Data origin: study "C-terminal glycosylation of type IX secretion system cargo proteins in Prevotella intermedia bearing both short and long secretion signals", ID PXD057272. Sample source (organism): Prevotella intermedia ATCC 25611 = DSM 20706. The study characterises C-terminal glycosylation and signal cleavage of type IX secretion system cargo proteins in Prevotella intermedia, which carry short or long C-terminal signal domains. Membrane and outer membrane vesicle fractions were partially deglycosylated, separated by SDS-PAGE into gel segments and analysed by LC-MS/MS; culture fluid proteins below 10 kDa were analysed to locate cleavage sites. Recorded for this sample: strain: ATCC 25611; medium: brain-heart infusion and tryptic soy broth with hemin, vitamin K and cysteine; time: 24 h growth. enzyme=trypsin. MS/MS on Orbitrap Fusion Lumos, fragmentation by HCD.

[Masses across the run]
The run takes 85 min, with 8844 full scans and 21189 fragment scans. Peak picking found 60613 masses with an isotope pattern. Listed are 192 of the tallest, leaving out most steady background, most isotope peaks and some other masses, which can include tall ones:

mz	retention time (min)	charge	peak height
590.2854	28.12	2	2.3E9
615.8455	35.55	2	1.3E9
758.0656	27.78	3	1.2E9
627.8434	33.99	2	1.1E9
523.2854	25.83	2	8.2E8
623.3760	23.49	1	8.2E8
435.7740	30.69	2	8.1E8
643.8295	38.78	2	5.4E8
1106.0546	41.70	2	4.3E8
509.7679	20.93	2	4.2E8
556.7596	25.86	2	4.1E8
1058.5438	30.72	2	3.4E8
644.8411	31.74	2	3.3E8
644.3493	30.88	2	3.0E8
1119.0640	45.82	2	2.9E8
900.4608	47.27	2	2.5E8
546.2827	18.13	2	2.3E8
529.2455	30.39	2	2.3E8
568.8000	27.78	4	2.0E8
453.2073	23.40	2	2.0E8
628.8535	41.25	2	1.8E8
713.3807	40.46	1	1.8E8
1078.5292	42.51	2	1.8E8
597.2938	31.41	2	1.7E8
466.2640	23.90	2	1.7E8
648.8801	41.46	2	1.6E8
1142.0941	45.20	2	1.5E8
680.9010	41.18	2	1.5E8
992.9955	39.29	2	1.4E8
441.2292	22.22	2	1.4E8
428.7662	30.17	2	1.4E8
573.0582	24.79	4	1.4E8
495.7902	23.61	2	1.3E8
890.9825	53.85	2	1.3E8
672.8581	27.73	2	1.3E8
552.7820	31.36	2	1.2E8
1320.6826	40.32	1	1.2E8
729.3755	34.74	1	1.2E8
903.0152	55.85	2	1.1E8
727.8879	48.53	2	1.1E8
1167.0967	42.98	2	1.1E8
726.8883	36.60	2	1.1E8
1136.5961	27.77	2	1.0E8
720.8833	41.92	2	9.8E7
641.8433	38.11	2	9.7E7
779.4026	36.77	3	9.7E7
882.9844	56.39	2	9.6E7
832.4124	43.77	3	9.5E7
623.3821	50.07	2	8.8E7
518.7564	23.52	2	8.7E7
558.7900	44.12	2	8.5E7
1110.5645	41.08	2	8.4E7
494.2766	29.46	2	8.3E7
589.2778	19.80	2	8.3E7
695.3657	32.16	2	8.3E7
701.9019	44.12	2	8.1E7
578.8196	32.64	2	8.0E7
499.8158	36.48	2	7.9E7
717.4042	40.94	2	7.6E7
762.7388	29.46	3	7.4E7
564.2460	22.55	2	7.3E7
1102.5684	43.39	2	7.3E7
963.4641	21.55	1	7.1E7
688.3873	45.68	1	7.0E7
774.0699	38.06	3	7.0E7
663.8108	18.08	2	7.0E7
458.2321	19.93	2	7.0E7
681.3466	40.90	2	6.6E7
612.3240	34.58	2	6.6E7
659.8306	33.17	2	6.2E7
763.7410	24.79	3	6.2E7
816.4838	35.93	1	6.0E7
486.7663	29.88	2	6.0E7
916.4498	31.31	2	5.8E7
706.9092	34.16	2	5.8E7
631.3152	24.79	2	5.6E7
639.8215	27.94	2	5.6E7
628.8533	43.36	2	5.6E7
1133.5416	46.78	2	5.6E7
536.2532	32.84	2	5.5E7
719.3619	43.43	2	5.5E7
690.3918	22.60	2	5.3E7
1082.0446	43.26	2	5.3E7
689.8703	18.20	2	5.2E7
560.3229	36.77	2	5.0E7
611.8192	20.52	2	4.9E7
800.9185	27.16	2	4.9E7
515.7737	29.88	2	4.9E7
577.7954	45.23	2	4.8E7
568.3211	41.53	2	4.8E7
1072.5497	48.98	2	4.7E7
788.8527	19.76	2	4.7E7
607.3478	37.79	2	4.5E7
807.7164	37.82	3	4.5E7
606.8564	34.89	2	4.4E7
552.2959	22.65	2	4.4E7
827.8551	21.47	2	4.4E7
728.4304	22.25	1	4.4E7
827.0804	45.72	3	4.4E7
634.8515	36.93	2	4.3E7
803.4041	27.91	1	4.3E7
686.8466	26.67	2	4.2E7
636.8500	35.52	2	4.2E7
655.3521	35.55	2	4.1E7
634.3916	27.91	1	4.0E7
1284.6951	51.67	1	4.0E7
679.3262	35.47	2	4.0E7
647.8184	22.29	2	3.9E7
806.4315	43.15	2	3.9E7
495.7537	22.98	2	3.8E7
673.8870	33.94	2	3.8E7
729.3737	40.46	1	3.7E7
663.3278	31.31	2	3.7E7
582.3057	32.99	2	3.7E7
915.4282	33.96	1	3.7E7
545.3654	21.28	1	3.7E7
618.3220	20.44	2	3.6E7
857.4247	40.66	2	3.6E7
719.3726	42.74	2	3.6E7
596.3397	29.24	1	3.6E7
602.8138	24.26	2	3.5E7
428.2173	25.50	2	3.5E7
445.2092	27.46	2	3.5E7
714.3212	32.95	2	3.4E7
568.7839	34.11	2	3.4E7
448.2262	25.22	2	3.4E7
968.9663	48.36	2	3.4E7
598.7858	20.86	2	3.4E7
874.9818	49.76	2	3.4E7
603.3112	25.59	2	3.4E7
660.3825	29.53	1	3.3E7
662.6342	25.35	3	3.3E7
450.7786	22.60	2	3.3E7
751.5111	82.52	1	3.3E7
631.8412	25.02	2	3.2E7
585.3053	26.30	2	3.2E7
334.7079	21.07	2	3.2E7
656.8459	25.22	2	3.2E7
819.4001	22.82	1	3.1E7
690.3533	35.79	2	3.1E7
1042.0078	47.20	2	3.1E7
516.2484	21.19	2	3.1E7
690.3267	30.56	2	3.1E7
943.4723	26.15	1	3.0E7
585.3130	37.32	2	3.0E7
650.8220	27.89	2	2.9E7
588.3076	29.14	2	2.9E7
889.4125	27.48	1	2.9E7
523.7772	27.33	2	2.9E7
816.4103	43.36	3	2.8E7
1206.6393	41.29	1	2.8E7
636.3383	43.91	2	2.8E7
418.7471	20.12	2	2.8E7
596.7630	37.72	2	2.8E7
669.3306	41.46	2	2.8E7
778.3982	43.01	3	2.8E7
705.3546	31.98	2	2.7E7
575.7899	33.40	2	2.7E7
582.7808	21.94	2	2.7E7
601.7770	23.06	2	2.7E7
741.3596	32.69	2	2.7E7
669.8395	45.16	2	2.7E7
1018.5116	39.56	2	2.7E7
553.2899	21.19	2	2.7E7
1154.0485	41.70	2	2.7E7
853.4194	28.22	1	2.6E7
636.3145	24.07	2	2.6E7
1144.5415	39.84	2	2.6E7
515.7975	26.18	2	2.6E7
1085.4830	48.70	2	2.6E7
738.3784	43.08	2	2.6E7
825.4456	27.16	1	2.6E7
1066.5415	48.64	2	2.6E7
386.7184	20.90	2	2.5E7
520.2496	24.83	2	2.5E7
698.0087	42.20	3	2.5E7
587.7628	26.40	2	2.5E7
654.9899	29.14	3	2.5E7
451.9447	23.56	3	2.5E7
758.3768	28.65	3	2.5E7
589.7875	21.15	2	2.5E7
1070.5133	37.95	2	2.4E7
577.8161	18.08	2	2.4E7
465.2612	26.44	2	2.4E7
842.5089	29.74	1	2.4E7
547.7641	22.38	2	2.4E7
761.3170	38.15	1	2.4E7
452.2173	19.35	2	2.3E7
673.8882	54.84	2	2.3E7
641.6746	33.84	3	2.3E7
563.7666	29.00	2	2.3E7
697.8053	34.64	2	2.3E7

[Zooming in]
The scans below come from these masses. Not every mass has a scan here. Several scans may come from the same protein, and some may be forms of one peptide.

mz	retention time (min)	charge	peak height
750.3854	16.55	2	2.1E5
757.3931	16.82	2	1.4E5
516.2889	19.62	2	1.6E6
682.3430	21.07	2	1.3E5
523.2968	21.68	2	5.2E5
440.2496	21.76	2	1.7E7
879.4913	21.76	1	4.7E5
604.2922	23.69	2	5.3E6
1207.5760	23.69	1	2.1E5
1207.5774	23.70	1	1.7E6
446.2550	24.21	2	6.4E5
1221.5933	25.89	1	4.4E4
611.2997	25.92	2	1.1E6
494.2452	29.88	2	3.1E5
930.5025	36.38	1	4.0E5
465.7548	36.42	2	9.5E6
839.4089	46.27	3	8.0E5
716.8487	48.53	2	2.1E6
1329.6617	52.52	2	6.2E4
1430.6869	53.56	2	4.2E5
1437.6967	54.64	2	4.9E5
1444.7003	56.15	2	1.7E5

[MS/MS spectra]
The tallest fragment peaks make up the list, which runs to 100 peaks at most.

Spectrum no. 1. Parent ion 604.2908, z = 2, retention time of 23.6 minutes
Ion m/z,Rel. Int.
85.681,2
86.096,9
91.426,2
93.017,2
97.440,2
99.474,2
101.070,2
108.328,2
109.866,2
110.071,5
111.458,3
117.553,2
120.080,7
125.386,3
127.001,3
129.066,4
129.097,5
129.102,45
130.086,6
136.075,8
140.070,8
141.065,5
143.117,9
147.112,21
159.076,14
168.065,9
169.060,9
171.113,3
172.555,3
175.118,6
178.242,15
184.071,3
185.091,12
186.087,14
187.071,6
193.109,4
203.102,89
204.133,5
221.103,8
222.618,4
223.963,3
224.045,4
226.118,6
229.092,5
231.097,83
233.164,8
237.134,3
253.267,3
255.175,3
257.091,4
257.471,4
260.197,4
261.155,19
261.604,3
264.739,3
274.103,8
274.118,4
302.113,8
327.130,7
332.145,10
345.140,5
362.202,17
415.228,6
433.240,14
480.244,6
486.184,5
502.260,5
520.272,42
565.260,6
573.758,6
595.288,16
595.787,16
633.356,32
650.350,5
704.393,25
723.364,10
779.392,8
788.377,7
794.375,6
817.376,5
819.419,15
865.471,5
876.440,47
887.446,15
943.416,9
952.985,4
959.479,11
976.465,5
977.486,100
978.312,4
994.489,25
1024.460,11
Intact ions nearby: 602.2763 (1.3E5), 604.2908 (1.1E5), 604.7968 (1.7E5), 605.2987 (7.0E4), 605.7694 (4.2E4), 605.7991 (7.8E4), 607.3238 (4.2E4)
Proposed sequence: TETGDALSATGGK (near certain, 99%)
Identified fragments:
977.486: y11
203.102: a2
231.097: b2
876.440: y10
129.102: y1-18
520.272: y6
633.356: y7
704.393: y8
147.112: y1
261.155: y3
362.202: y4
595.787: parent-18^2 M+1
595.288: parent-18^2
819.419: y9
159.076: int(TG)
433.240: y5
959.479: y11-18
332.145: b3
86.096: immonium L/I
274.103: int(TGD)
480.244: y11-18^2
415.228: y5-18
187.071: int(DA)
130.086: y1-17
486.184: b5-18
204.133: y2
141.065: int(TG-18)
502.260: y6-18
345.140: int(TGDA)

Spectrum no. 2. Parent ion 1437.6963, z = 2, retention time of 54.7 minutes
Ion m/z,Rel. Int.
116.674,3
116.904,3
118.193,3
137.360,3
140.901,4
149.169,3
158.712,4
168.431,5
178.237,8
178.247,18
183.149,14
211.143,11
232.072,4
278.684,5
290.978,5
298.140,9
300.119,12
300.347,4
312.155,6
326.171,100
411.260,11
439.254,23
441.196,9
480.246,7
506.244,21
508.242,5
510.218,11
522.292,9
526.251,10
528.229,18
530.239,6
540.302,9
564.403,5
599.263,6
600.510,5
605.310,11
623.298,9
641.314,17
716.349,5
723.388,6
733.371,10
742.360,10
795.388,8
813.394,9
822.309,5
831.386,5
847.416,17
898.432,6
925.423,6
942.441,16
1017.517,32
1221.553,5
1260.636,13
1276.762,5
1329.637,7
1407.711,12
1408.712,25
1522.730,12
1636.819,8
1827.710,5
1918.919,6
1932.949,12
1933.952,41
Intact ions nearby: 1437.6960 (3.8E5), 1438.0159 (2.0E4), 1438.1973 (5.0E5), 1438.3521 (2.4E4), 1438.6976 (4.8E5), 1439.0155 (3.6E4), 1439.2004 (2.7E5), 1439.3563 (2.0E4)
Proposed sequence: SDPIDITAEPAELDFGSVGINQVSE(+14.02)EK (toss-up, 45%) or SDPIDITAEPAELDFGSVGINQVSEE(+14.02)K (toss-up, 45%)
The fragments leave the site open.
Identified fragments under the best match:
326.171: int(DPI)
1017.517: y9
439.254: int(PIDI)
506.244: y4
528.229: b5
641.314: b6
847.416: y7
942.441: b9
1260.636: y12
1522.730: y14
1407.711: y13
300.119: b3
1932.949: y18
510.218: b5-18
605.310: y5
526.251: int(PAELD)
733.371: y6
742.360: b7
540.302: int(PIDIT)
298.140: int(AEP)
441.196: int(DPID)
813.394: b8
623.298: b6-18
795.388: b8-18
716.349: y6-17
1221.553: b12-18

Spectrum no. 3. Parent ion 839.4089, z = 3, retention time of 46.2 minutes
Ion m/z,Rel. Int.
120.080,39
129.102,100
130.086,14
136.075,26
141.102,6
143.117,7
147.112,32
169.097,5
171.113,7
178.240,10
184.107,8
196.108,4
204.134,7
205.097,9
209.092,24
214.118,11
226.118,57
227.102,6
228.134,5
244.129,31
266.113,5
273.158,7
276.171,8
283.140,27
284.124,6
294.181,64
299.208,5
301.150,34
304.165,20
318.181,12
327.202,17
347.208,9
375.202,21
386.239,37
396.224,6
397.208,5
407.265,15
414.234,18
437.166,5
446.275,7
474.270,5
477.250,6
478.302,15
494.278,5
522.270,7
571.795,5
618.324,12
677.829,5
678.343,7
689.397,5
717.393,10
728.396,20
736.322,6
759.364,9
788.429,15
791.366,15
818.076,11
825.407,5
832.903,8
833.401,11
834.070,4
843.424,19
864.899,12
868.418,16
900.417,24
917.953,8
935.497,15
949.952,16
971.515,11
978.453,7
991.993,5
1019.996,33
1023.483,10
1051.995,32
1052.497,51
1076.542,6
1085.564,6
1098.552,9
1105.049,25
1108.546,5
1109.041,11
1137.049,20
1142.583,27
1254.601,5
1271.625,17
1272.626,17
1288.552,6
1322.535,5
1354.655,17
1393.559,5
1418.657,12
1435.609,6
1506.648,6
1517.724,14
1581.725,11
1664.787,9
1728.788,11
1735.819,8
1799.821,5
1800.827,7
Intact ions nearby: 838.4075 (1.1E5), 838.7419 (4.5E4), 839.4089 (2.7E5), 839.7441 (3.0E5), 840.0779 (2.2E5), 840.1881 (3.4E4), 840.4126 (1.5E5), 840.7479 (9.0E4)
Proposed sequence: DKGIGFVAFYM(+15.99)EGNKDSYALFK (near certain, 99%)
Identified fragments:
129.102: y1-18
294.181: y2
226.118: b2-18
1052.497: y18^2 M+1
120.080: immonium F
386.239: a4
301.150: b3
1019.996: y18-64^2
1051.995: y18^2
147.112: y1
244.129: b2
1142.583: y10
283.140: b3-18
136.075: immonium Y
1105.049: y20-64^2
900.417: y15^2
375.202: int(GIGF)
304.165: int(GFV)
728.396: y6
1137.049: y20^2
843.424: y7
414.234: b4
1272.626: y11 M+1
1354.655: y12-64
1271.625: y11
868.418: y15-64^2
949.952: y16^2
407.265: y3
478.302: y4
788.429: b8
935.497: b9
791.366: y13^2
1517.724: y13-64
130.086: y1-17
1418.657: y12
318.181: int(IGF)
864.899: y14^2
618.324: b6
833.401: parent-18^3
1581.725: y13
1728.788: y14
1109.041: y19^2 M+1
818.076: parent-64^3
971.515: y8
1023.483: y17^2
717.393: b7
205.097: int(GF)
1664.787: y14-64
1098.552: b10
759.364: y13-64^2
276.171: y2-18
917.953: y16-64^2
832.903: y14-64^2
1735.819: y15-64
273.158: a3
171.113: int(GI)
1800.827: y15 M+1
204.134: y3^2
143.117: int(GI-28)
1076.542: y19-64^2
227.102: b2-17
284.124: b3-17
1085.564: y9
396.224: b4-18
437.166: int(DSYA)
228.134: int(GIG)
571.795: y10^2
689.397: a7
299.208: int(KGI)
825.407: y7-18
1799.821: y15
1254.601: y11-17
397.208: b4-17
1108.546: y19^2

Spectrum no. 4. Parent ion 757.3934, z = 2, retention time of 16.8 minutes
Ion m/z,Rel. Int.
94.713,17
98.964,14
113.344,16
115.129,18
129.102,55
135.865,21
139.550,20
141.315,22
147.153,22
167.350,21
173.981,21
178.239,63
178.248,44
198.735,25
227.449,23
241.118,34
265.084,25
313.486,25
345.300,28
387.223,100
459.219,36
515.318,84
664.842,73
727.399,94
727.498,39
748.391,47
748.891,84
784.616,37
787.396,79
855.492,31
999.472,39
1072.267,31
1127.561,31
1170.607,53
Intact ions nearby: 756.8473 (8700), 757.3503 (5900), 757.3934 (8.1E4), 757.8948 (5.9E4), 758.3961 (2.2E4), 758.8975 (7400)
Proposed sequence: GKGTDEAKPDKPE(+14.02)K (very likely, 90%)
Identified fragments:
387.223: y3
727.399: y6
515.318: y4
748.891: parent-17^2
787.396: b8
664.842: y12^2
129.102: y1-18
1170.607: y10
748.391: parent-18^2
999.472: b10
459.219: b5
241.118: int(PE(+14.02))
1127.561: b11
855.492: y7

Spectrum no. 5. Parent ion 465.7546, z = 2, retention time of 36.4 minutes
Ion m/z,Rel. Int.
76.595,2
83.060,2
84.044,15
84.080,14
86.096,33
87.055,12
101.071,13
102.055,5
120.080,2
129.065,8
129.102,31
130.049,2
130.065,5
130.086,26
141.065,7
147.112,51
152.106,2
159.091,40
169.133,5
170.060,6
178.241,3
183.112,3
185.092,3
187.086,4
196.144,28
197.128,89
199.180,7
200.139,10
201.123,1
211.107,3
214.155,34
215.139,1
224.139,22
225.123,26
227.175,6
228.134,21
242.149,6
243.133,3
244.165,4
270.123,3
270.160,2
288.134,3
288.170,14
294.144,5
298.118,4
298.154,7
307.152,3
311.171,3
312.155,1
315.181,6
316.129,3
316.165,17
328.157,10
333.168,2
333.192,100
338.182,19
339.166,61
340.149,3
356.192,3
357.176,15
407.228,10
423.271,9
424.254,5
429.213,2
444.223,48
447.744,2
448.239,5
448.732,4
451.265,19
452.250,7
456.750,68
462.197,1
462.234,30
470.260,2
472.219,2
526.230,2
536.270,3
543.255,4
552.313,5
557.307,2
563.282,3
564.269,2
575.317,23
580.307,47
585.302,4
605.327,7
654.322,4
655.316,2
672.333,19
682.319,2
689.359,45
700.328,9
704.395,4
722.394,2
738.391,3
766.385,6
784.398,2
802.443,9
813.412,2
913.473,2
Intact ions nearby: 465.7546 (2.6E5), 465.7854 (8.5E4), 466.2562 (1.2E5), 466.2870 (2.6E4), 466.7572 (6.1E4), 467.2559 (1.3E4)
Proposed sequence: QLNLEWK (near certain, 99%)
Identified fragments:
333.192: y2
456.750: parent-18^2
339.166: b3-17
147.112: y1
444.223: y3-18
580.307: b5-18
689.359: y5
159.091: immonium W
214.155: a2
86.096: immonium L/I
129.102: y1-18
462.234: y3
225.123: b2-17
130.086: y1-17
575.317: y4
224.139: b2-18
228.134: int(LN)
451.265: b4-18
338.182: b3-18
672.333: y5-17
316.165: y2-17
357.176: int(NLE)
84.044: immonium E-18
84.080: immonium K-17
101.071: a1
87.055: immonium N
200.139: int(LN-28)
802.443: y6
452.250: b4-17
315.181: y2-18
766.385: b6-18
242.149: b2
102.055: immonium E
543.255: int(NLEW)
298.118: int(EW-18)
288.134: int(EW-28)
243.133: int(LE)
316.129: int(EW)
356.192: b3
784.398: b6
429.213: int(LEW)
470.260: int(LNLE)
557.307: y4-18
215.139: int(LE-28)

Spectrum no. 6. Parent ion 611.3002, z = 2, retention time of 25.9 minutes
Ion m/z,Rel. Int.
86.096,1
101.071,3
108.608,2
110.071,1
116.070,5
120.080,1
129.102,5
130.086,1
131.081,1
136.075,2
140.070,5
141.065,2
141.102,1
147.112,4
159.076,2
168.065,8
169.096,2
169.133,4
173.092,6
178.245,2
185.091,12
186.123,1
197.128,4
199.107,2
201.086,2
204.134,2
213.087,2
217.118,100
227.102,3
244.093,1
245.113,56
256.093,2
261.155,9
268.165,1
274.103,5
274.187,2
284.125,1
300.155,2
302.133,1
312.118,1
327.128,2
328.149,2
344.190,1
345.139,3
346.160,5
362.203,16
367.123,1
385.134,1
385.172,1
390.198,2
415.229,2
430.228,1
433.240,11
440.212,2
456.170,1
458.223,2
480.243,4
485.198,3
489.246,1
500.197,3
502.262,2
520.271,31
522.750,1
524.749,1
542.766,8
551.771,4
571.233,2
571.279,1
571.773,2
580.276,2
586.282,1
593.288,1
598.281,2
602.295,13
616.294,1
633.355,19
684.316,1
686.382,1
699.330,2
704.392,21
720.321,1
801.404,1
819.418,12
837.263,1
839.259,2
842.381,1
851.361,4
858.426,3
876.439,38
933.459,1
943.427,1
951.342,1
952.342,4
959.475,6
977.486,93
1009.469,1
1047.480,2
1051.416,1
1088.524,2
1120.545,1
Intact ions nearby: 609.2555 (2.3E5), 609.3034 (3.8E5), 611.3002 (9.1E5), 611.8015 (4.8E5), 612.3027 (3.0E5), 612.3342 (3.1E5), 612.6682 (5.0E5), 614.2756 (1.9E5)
Compared with scan 1, the neutral mass is about 14.02 Da heavier. The peaks in common include scan 1's y4, y5, y6, y7, y8, y9, y10 and y11. Shifted by that mass: that scan's b2 to 245.113, b3 to 346.160.
Proposed sequence: TE(+14.02)TGDALSATGGK (very likely, 85%)
Identified fragments:
217.118: a2
977.486: y11
245.113: b2
876.439: y10
520.271: y6
704.392: y8
633.355: y7
362.203: y4
602.295: parent-18^2
819.418: y9
433.240: y5
261.155: y3
959.475: y11-18
173.092: int(AT)
129.102: y1-18
346.160: b3
274.103: int(TGD)
551.771: y12-18^2
147.112: y1
480.243: y11-18^2
500.197: b5-18
345.139: int(TGDA)
227.102: b2-18
858.426: y10-18
159.076: int(TG)
571.233: b6-18
204.134: y2
415.229: y5-18
141.065: int(TG-18)
502.262: y6-18
256.093: int(TGD-18)
328.149: b3-18
300.155: int(DAL)
344.190: y4-18
86.096: immonium L/I
284.125: int(E(+14.02)TG-18)
186.123: y2-18
302.133: int(E(+14.02)TG)
244.093: int(GDA)
131.081: int(TG-28)
1120.545: y12
489.246: y11^2
130.086: y1-17
801.404: y9-18
842.381: b9-18
385.172: b4-18
686.382: y8-18
684.316: b7-18
943.427: b10-18

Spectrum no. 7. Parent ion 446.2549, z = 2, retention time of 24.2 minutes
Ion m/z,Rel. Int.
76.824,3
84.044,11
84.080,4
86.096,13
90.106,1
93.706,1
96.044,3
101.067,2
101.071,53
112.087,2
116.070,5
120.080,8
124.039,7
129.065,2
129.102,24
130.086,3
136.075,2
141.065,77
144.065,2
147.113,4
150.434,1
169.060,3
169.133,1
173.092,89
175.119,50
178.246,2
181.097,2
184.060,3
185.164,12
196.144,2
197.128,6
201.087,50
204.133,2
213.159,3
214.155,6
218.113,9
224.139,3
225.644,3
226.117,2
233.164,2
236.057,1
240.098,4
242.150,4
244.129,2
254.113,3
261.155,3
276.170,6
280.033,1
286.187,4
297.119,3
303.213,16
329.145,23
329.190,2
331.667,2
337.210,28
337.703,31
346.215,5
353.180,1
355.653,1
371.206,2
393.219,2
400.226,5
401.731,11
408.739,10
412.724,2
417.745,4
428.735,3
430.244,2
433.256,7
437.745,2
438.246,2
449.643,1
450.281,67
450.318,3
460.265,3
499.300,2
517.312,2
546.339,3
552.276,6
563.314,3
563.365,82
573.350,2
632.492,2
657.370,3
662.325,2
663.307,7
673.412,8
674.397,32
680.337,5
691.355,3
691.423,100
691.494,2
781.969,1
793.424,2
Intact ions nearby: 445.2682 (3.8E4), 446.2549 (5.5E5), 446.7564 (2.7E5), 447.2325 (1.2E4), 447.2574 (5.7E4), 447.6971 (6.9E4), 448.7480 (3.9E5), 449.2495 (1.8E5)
Proposed sequence: GE(+14.02)QIFKR (very likely, 90%)
Identified fragments:
691.423: y5
173.092: a2
563.365: y4
450.281: y3
101.071: immonium Q
201.087: b2
175.119: y1
674.397: y5-17
337.703: y5-17^2
329.145: b3
303.213: y2
86.096: immonium L/I
84.044: immonium Q-17
408.739: y6-18^2
120.080: immonium F
433.256: y3-17
276.170: int(FK)
214.155: int(QI-28)
346.215: y5^2
417.745: y6^2
286.187: y2-17
242.150: int(QI)
84.080: immonium K-17
546.339: y4-17
112.087: immonium R-17
438.246: parent-17^2 M+1
517.312: int(QIFK)
437.745: parent-17^2

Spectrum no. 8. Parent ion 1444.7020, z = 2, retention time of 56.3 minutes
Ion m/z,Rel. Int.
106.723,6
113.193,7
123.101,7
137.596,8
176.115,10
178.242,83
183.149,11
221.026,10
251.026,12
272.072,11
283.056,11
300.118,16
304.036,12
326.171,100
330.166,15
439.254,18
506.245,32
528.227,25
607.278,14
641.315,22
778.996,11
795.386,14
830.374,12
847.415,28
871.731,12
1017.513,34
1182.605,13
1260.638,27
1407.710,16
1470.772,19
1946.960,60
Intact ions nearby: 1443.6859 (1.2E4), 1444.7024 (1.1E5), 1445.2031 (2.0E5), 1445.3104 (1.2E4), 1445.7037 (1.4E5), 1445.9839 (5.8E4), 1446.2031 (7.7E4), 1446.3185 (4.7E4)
Proposed sequence: SDPIDITAEPAE(+14.02)LDFGSVGINQVSE(+14.02)EK (long shot, 15%) or SDPIDITAEPAE(+14.02)LDFGSVGINQVSEE(+14.02)K (long shot, 15%)
The fragments leave the site open.
Identified fragments under the best match:
326.171: int(DPI)
1946.960: y18
1017.513: y9
506.245: y4
847.415: y7
1260.638: y12
528.227: b5
641.315: b6
439.254: int(PIDI)
1407.710: y13
300.118: b3
330.166: int(DIT)
795.386: b8-18

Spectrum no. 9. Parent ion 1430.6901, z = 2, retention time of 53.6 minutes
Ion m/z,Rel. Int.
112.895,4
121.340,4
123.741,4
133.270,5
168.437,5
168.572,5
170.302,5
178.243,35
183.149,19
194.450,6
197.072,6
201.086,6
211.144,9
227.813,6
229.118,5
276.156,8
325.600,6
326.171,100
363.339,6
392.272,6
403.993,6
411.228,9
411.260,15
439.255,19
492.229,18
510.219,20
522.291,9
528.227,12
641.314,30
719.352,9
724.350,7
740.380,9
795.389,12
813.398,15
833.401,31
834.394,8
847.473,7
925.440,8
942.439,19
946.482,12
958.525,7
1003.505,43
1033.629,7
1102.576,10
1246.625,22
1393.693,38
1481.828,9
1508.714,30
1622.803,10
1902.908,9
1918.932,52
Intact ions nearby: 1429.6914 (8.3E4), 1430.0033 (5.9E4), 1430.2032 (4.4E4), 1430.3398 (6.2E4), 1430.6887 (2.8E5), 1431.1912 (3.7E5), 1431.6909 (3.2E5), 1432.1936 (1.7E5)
Proposed sequence: SDPIDITAEPAELDFGSVGINQVSEEK (near certain, 99%)
Identified fragments:
326.171: int(DPI)
1918.932: y18
1003.505: y9
1393.693: y13
833.401: y7
1508.714: y14
641.314: b6
1246.625: y12
510.219: b5-18
183.149: int(PI-28)
942.439: b9
439.255: int(PIDI)
492.229: y4
813.398: b8
528.227: b5
946.482: y8
795.389: b8-18
1102.576: y10
719.352: y6
211.144: int(PI)
276.156: y2
724.350: b7-18
201.086: int(AE)
229.118: int(ID)

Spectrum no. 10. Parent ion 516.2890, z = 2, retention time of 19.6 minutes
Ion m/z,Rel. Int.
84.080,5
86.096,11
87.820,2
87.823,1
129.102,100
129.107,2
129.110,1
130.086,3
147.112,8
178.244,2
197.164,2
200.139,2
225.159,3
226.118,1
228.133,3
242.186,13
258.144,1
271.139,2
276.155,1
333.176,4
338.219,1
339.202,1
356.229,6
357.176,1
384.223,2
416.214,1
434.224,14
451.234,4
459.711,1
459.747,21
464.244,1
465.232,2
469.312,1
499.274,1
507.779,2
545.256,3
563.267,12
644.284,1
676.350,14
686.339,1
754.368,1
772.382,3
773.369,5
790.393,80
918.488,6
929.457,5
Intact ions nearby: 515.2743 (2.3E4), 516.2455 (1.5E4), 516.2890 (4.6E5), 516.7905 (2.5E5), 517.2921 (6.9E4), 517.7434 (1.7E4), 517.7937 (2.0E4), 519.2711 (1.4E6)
Proposed sequence: LKNIETGEK (near certain, 99%)
Identified fragments:
129.102: y1-18
790.393: y7
459.747: y8^2
434.224: y4
676.350: y6
242.186: b2
563.267: y5
86.096: immonium L/I
147.112: y1
356.229: b3
918.488: y8
84.080: immonium K-17
773.369: y7-17
451.234: y8-17^2
333.176: y3
772.382: y7-18
225.159: b2-17
545.256: y5-18
130.086: y1-17
228.133: int(NI)
507.779: parent-17^2
200.139: int(NI-28)
469.312: b4
338.219: b3-18
276.155: y2
357.176: int(NIE)
258.144: y2-18
339.202: b3-17
416.214: y4-18

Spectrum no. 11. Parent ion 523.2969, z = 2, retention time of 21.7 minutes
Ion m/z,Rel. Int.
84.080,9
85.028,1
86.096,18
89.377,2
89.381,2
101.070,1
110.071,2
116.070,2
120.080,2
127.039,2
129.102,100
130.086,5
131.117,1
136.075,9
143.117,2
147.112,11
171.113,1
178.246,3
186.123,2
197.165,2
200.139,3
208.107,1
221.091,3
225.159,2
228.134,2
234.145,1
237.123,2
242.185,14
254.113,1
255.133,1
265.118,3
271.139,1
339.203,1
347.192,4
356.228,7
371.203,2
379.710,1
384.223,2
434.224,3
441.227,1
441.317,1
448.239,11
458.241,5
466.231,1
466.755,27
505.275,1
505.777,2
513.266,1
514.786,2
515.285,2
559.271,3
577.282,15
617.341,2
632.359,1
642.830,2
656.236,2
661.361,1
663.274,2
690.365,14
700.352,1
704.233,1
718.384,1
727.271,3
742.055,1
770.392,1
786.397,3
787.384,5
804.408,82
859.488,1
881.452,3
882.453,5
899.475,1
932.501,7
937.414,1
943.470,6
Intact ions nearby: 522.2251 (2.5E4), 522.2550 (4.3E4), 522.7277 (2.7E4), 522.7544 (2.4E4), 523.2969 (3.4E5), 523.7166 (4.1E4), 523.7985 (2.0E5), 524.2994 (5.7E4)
Against scan 10, this peptide measures about 14.02 Da heavier. The peaks in common include that scan's b2, b3 and y1. Moved by the same mass: scan 10's y3 to 347.192, y4 to 448.239, y5 to 577.282, y6 to 690.365, y7 to 804.408.
Proposed sequence: LKNIETGE(+14.02)K (very likely, 85%)
Identified fragments:
129.102: y1-18
804.408: y7
466.755: y8^2
86.096: immonium L/I
577.282: y5
690.365: y6
242.185: b2
147.112: y1
448.239: y4
84.080: immonium K-17
932.501: y8
356.228: b3
787.384: y7-17
882.453: b8-17
130.086: y1-17
458.241: y8-17^2
347.192: y3
786.397: y7-18
559.271: y5-18
200.139: int(NI-28)
225.159: b2-17
515.285: parent-17^2 M+1
514.786: parent-17^2
228.134: int(NI)
899.475: b8
339.203: b3-17

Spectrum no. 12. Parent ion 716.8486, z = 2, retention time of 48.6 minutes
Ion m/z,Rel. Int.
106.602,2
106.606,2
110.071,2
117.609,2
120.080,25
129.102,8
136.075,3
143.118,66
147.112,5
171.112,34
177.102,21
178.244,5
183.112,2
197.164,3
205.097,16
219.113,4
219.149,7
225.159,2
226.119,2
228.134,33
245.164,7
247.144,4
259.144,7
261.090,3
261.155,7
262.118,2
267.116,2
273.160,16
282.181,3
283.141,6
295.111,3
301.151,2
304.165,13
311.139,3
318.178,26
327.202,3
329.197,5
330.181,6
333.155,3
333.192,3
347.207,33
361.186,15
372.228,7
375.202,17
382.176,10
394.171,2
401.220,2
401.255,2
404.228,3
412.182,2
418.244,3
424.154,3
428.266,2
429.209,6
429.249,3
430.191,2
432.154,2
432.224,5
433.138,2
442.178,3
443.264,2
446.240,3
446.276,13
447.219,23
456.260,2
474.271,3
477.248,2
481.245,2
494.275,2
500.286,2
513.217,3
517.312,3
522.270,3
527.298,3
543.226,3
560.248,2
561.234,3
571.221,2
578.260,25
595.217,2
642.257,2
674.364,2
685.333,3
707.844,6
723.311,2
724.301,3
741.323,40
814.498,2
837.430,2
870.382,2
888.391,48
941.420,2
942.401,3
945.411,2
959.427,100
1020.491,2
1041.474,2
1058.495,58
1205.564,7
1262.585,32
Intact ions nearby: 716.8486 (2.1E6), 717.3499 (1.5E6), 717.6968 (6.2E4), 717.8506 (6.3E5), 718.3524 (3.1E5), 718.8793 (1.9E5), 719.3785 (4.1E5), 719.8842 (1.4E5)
Proposed sequence: GIGFVAFYMEGNK (near certain, 99%)
Identified fragments:
959.427: y8
143.118: a2
1058.495: y9
888.391: y7
741.323: y6
171.112: b2
228.134: b3
347.207: a4
1262.585: y11
318.178: y3
120.080: immonium F
578.260: y5
447.219: y4
177.102: int(GF-28)
375.202: b4
205.097: int(GF)
304.165: int(GFV)
446.276: a5
382.176: int(AFY)
129.102: y1-18
219.149: int(FV-28)
1205.564: y10
261.155: y2
429.209: y4-18
283.141: int(FY-28)
707.844: parent-18^2
147.112: y1
247.144: int(FV)
219.113: int(AF)
311.139: int(FY)
136.075: immonium Y
561.234: y5-17
942.401: y8-17
442.178: int(FYM)
424.154: int(YME)
261.090: int(ME)
295.111: int(YM)
513.217: int(AFYM)
724.301: y6-17
527.298: b6-18
474.271: b5
870.382: y7-18
267.116: int(YM-28)
301.151: y3-17
1041.474: y9-17
941.420: y8-18
481.245: int(VAFY)
571.221: int(FYME)
560.248: y5-18
723.311: y6-18
837.430: b8-18
674.364: b7-18
432.154: int(MEGN)
430.191: y4-17
456.260: b5-18

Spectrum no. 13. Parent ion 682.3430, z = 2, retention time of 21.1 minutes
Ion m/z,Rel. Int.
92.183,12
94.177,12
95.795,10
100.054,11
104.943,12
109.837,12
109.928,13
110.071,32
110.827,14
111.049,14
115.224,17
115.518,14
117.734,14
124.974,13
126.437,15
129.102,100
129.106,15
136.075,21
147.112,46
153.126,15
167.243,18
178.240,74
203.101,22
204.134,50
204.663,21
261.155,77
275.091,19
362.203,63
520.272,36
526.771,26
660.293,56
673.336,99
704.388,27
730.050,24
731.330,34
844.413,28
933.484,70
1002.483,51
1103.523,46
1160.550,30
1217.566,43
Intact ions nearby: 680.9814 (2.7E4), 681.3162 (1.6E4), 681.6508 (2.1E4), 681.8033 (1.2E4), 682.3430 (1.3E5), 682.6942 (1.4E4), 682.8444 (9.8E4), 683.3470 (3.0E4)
Compared with scan 1, the neutral mass is about 156.10 Da heavier. Shared peaks include scan 1's y1, y2, y3, y4, y6 and y8.
Proposed sequence: RTETGDALSATGGK (near certain, 99%)
Identified fragments:
129.102: y1-18
673.336: parent-18^2
261.155: y3
362.203: y4
660.293: b6
1002.483: b10
204.134: y2
1103.523: b11
147.112: y1
1217.566: b13
520.272: y6
731.330: b7
1160.550: b12
844.413: b8
704.388: y8

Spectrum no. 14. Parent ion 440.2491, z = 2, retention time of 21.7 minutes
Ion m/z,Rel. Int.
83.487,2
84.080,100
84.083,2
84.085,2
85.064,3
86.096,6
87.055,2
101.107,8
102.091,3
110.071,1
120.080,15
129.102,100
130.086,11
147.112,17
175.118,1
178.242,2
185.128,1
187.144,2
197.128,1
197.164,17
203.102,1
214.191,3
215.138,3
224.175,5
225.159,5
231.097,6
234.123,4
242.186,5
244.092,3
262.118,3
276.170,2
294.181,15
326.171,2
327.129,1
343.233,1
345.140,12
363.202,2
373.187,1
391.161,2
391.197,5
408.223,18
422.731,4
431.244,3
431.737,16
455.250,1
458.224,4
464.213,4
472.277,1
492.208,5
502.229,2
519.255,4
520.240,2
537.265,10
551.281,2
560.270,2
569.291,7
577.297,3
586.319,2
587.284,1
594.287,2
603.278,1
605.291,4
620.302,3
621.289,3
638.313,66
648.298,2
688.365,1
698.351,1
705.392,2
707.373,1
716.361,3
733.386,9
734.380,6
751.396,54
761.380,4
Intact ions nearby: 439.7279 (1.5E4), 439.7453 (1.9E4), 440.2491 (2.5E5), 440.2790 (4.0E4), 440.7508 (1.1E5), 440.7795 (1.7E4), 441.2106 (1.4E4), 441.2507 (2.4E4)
Proposed sequence: KLTENFK (near certain, 99%)
Identified fragments:
84.080: immonium K-17
129.102: y1-18
638.313: y5
751.396: y6
408.223: y3
147.112: y1
431.737: parent-17^2
120.080: immonium F
294.181: y2
345.140: int(TEN)
130.086: y1-17
537.265: y4
733.386: b6
101.107: a1
569.291: b5-17
86.096: immonium L/I
231.097: int(TE)
224.175: b2-18
391.197: y3-17
225.159: b2-17
242.186: b2
492.208: int(TENF)
519.255: y4-18
234.123: int(NF-28)
458.224: int(LTEN)
716.361: b6-17
244.092: int(EN)
621.289: y5-17
431.244: parent-18^2
215.138: int(LT)
262.118: int(NF)
214.191: a2
620.302: y5-18
276.170: y2-18
586.319: b5
87.055: immonium N
705.392: a6
187.144: int(LT-28)
391.161: int(ENF)
520.240: y4-17
472.277: b4
327.129: int(TEN-18)
203.102: int(TE-28)
343.233: b3
197.128: int(LT-18)
455.250: b4-17

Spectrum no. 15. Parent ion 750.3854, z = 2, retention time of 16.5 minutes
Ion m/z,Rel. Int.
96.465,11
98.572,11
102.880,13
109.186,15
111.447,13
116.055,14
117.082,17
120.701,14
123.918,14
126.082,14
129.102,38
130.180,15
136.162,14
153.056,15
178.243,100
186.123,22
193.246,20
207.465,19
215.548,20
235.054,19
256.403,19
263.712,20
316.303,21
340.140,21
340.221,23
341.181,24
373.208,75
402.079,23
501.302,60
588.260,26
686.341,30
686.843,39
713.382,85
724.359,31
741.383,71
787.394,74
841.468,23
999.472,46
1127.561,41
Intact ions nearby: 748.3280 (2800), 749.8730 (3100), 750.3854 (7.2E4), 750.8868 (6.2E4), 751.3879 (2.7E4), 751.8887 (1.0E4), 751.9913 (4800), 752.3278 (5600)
Against scan 4, this peptide measures about 14.02 Da lighter. Shared peaks include that scan's b8, b10 and b11. Shifted by that mass: that scan's y3 to 373.208, y4 to 501.302, y6 to 713.382.
Proposed sequence: GKGTDEAKPDKPEK (very likely, 90%)
Identified fragments:
713.382: y6
373.208: y3
787.394: b8
741.383: parent-18^2
501.302: y4
999.472: b10
1127.561: b11
129.102: y1-18
588.260: b6
341.181: int(KPD)
186.123: b2

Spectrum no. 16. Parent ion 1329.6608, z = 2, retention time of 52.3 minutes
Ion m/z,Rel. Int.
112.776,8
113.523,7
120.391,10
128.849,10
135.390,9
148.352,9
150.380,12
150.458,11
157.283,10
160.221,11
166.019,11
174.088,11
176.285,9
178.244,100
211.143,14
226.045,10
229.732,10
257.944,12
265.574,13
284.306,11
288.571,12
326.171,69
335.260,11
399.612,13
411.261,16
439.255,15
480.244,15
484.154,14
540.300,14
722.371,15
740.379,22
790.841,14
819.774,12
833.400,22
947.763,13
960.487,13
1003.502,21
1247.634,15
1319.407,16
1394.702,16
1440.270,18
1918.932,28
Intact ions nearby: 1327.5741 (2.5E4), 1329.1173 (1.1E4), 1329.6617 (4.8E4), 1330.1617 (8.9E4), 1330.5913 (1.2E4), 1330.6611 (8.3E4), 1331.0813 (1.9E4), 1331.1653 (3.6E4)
Relative to scan 9, the neutral mass is about 202.06 Da lighter. Shared peaks include that scan's y7, y9 and y18. Shifted by that mass: scan 9's b5 to 326.171 (b3 here), b6 to 439.255 (b4 here), b9 to 740.379 (b7 here).
Proposed sequence: PIDITAEPAELDFGSVGINQVSEEK (very likely, 90%)
Identified fragments:
326.171: b3
1918.932: y18
833.400: y7
740.379: b7
1003.502: y9
411.261: a4
722.371: b7-18
439.255: b4
211.143: b2
540.300: b5

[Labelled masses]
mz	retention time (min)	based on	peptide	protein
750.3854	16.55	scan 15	GKGTDEAKPDKPEK	T9SS C-terminal target domain-containing protein (A0AAD1F6E1) (or a close relative)
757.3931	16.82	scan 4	GKGTDEAKPDKPE(+14.02)K	T9SS C-terminal target domain-containing protein (A0AAD1F6E1) (or a close relative)
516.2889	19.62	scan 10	LKNIETGEK	T9SS C-terminal target domain-containing protein (A0AAD1F6E1)
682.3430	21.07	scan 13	RTETGDALSATGGK	T9SS C-terminal target domain-containing protein (A0AAD1F6E1)
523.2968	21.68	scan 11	LKNIETGE(+14.02)K	T9SS C-terminal target domain-containing protein (A0AAD1F6E1)
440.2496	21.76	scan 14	KLTENFK	T9SS C-terminal target domain-containing protein (A0AAD1F6E1)
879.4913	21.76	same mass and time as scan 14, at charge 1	KLTENFK	T9SS C-terminal target domain-containing protein (A0AAD1F6E1)
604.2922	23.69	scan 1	TETGDALSATGGK	T9SS C-terminal target domain-containing protein (A0AAD1F6E1)
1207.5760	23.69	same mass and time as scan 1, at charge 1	TETGDALSATGGK	T9SS C-terminal target domain-containing protein (A0AAD1F6E1)
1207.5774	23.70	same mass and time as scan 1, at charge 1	TETGDALSATGGK	T9SS C-terminal target domain-containing protein (A0AAD1F6E1)
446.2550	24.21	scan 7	GE(+14.02)QIFKR	T9SS C-terminal target domain-containing protein (A0AAD1F6E1)
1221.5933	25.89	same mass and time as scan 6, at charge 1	TE(+14.02)TGDALSATGGK	T9SS C-terminal target domain-containing protein (A0AAD1F6E1)
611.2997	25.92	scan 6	TE(+14.02)TGDALSATGGK	T9SS C-terminal target domain-containing protein (A0AAD1F6E1)
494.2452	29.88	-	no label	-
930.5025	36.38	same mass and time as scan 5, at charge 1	QLNLEWK	T9SS C-terminal target domain-containing protein (A0AAD1F6E1)
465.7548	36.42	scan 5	QLNLEWK	T9SS C-terminal target domain-containing protein (A0AAD1F6E1)
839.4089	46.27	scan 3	DKGIGFVAFYM(+15.99)EGNKDSYALFK	T9SS C-terminal target domain-containing protein (A0AAD1F6E1)
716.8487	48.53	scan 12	GIGFVAFYMEGNK	T9SS C-terminal target domain-containing protein (A0AAD1F6E1)
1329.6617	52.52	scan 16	PIDITAEPAELDFGSVGINQVSEEK	T9SS C-terminal target domain-containing protein (A0AAD1F6E1)
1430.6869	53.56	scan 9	SDPIDITAEPAELDFGSVGINQVSEEK	T9SS C-terminal target domain-containing protein (A0AAD1F6E1)
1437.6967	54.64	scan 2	SDPIDITAEPAELDFGSVGINQVSE(+14.02)EK (site uncertain)	T9SS C-terminal target domain-containing protein (A0AAD1F6E1)
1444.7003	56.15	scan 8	SDPIDITAEPAE(+14.02)LDFGSVGINQVSE(+14.02)EK (only a guess)	T9SS C-terminal target domain-containing protein (A0AAD1F6E1), if the peptide is right

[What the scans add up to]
- Scans 1, 2, 3, 4, 5, 6, 7, 9, 10, 11, 12, 13, 14, 15 and 16: 11 peptides of T9SS C-terminal target domain-containing protein (PI172_0392, A0AAD1F6E1). These scans cover residues 94-100, 117-123, 173-230, 259-272, 304-317 and 341-347 of its 1235 residues. 1 of the peptides could also come from a close relative. Scan 8 may belong here too.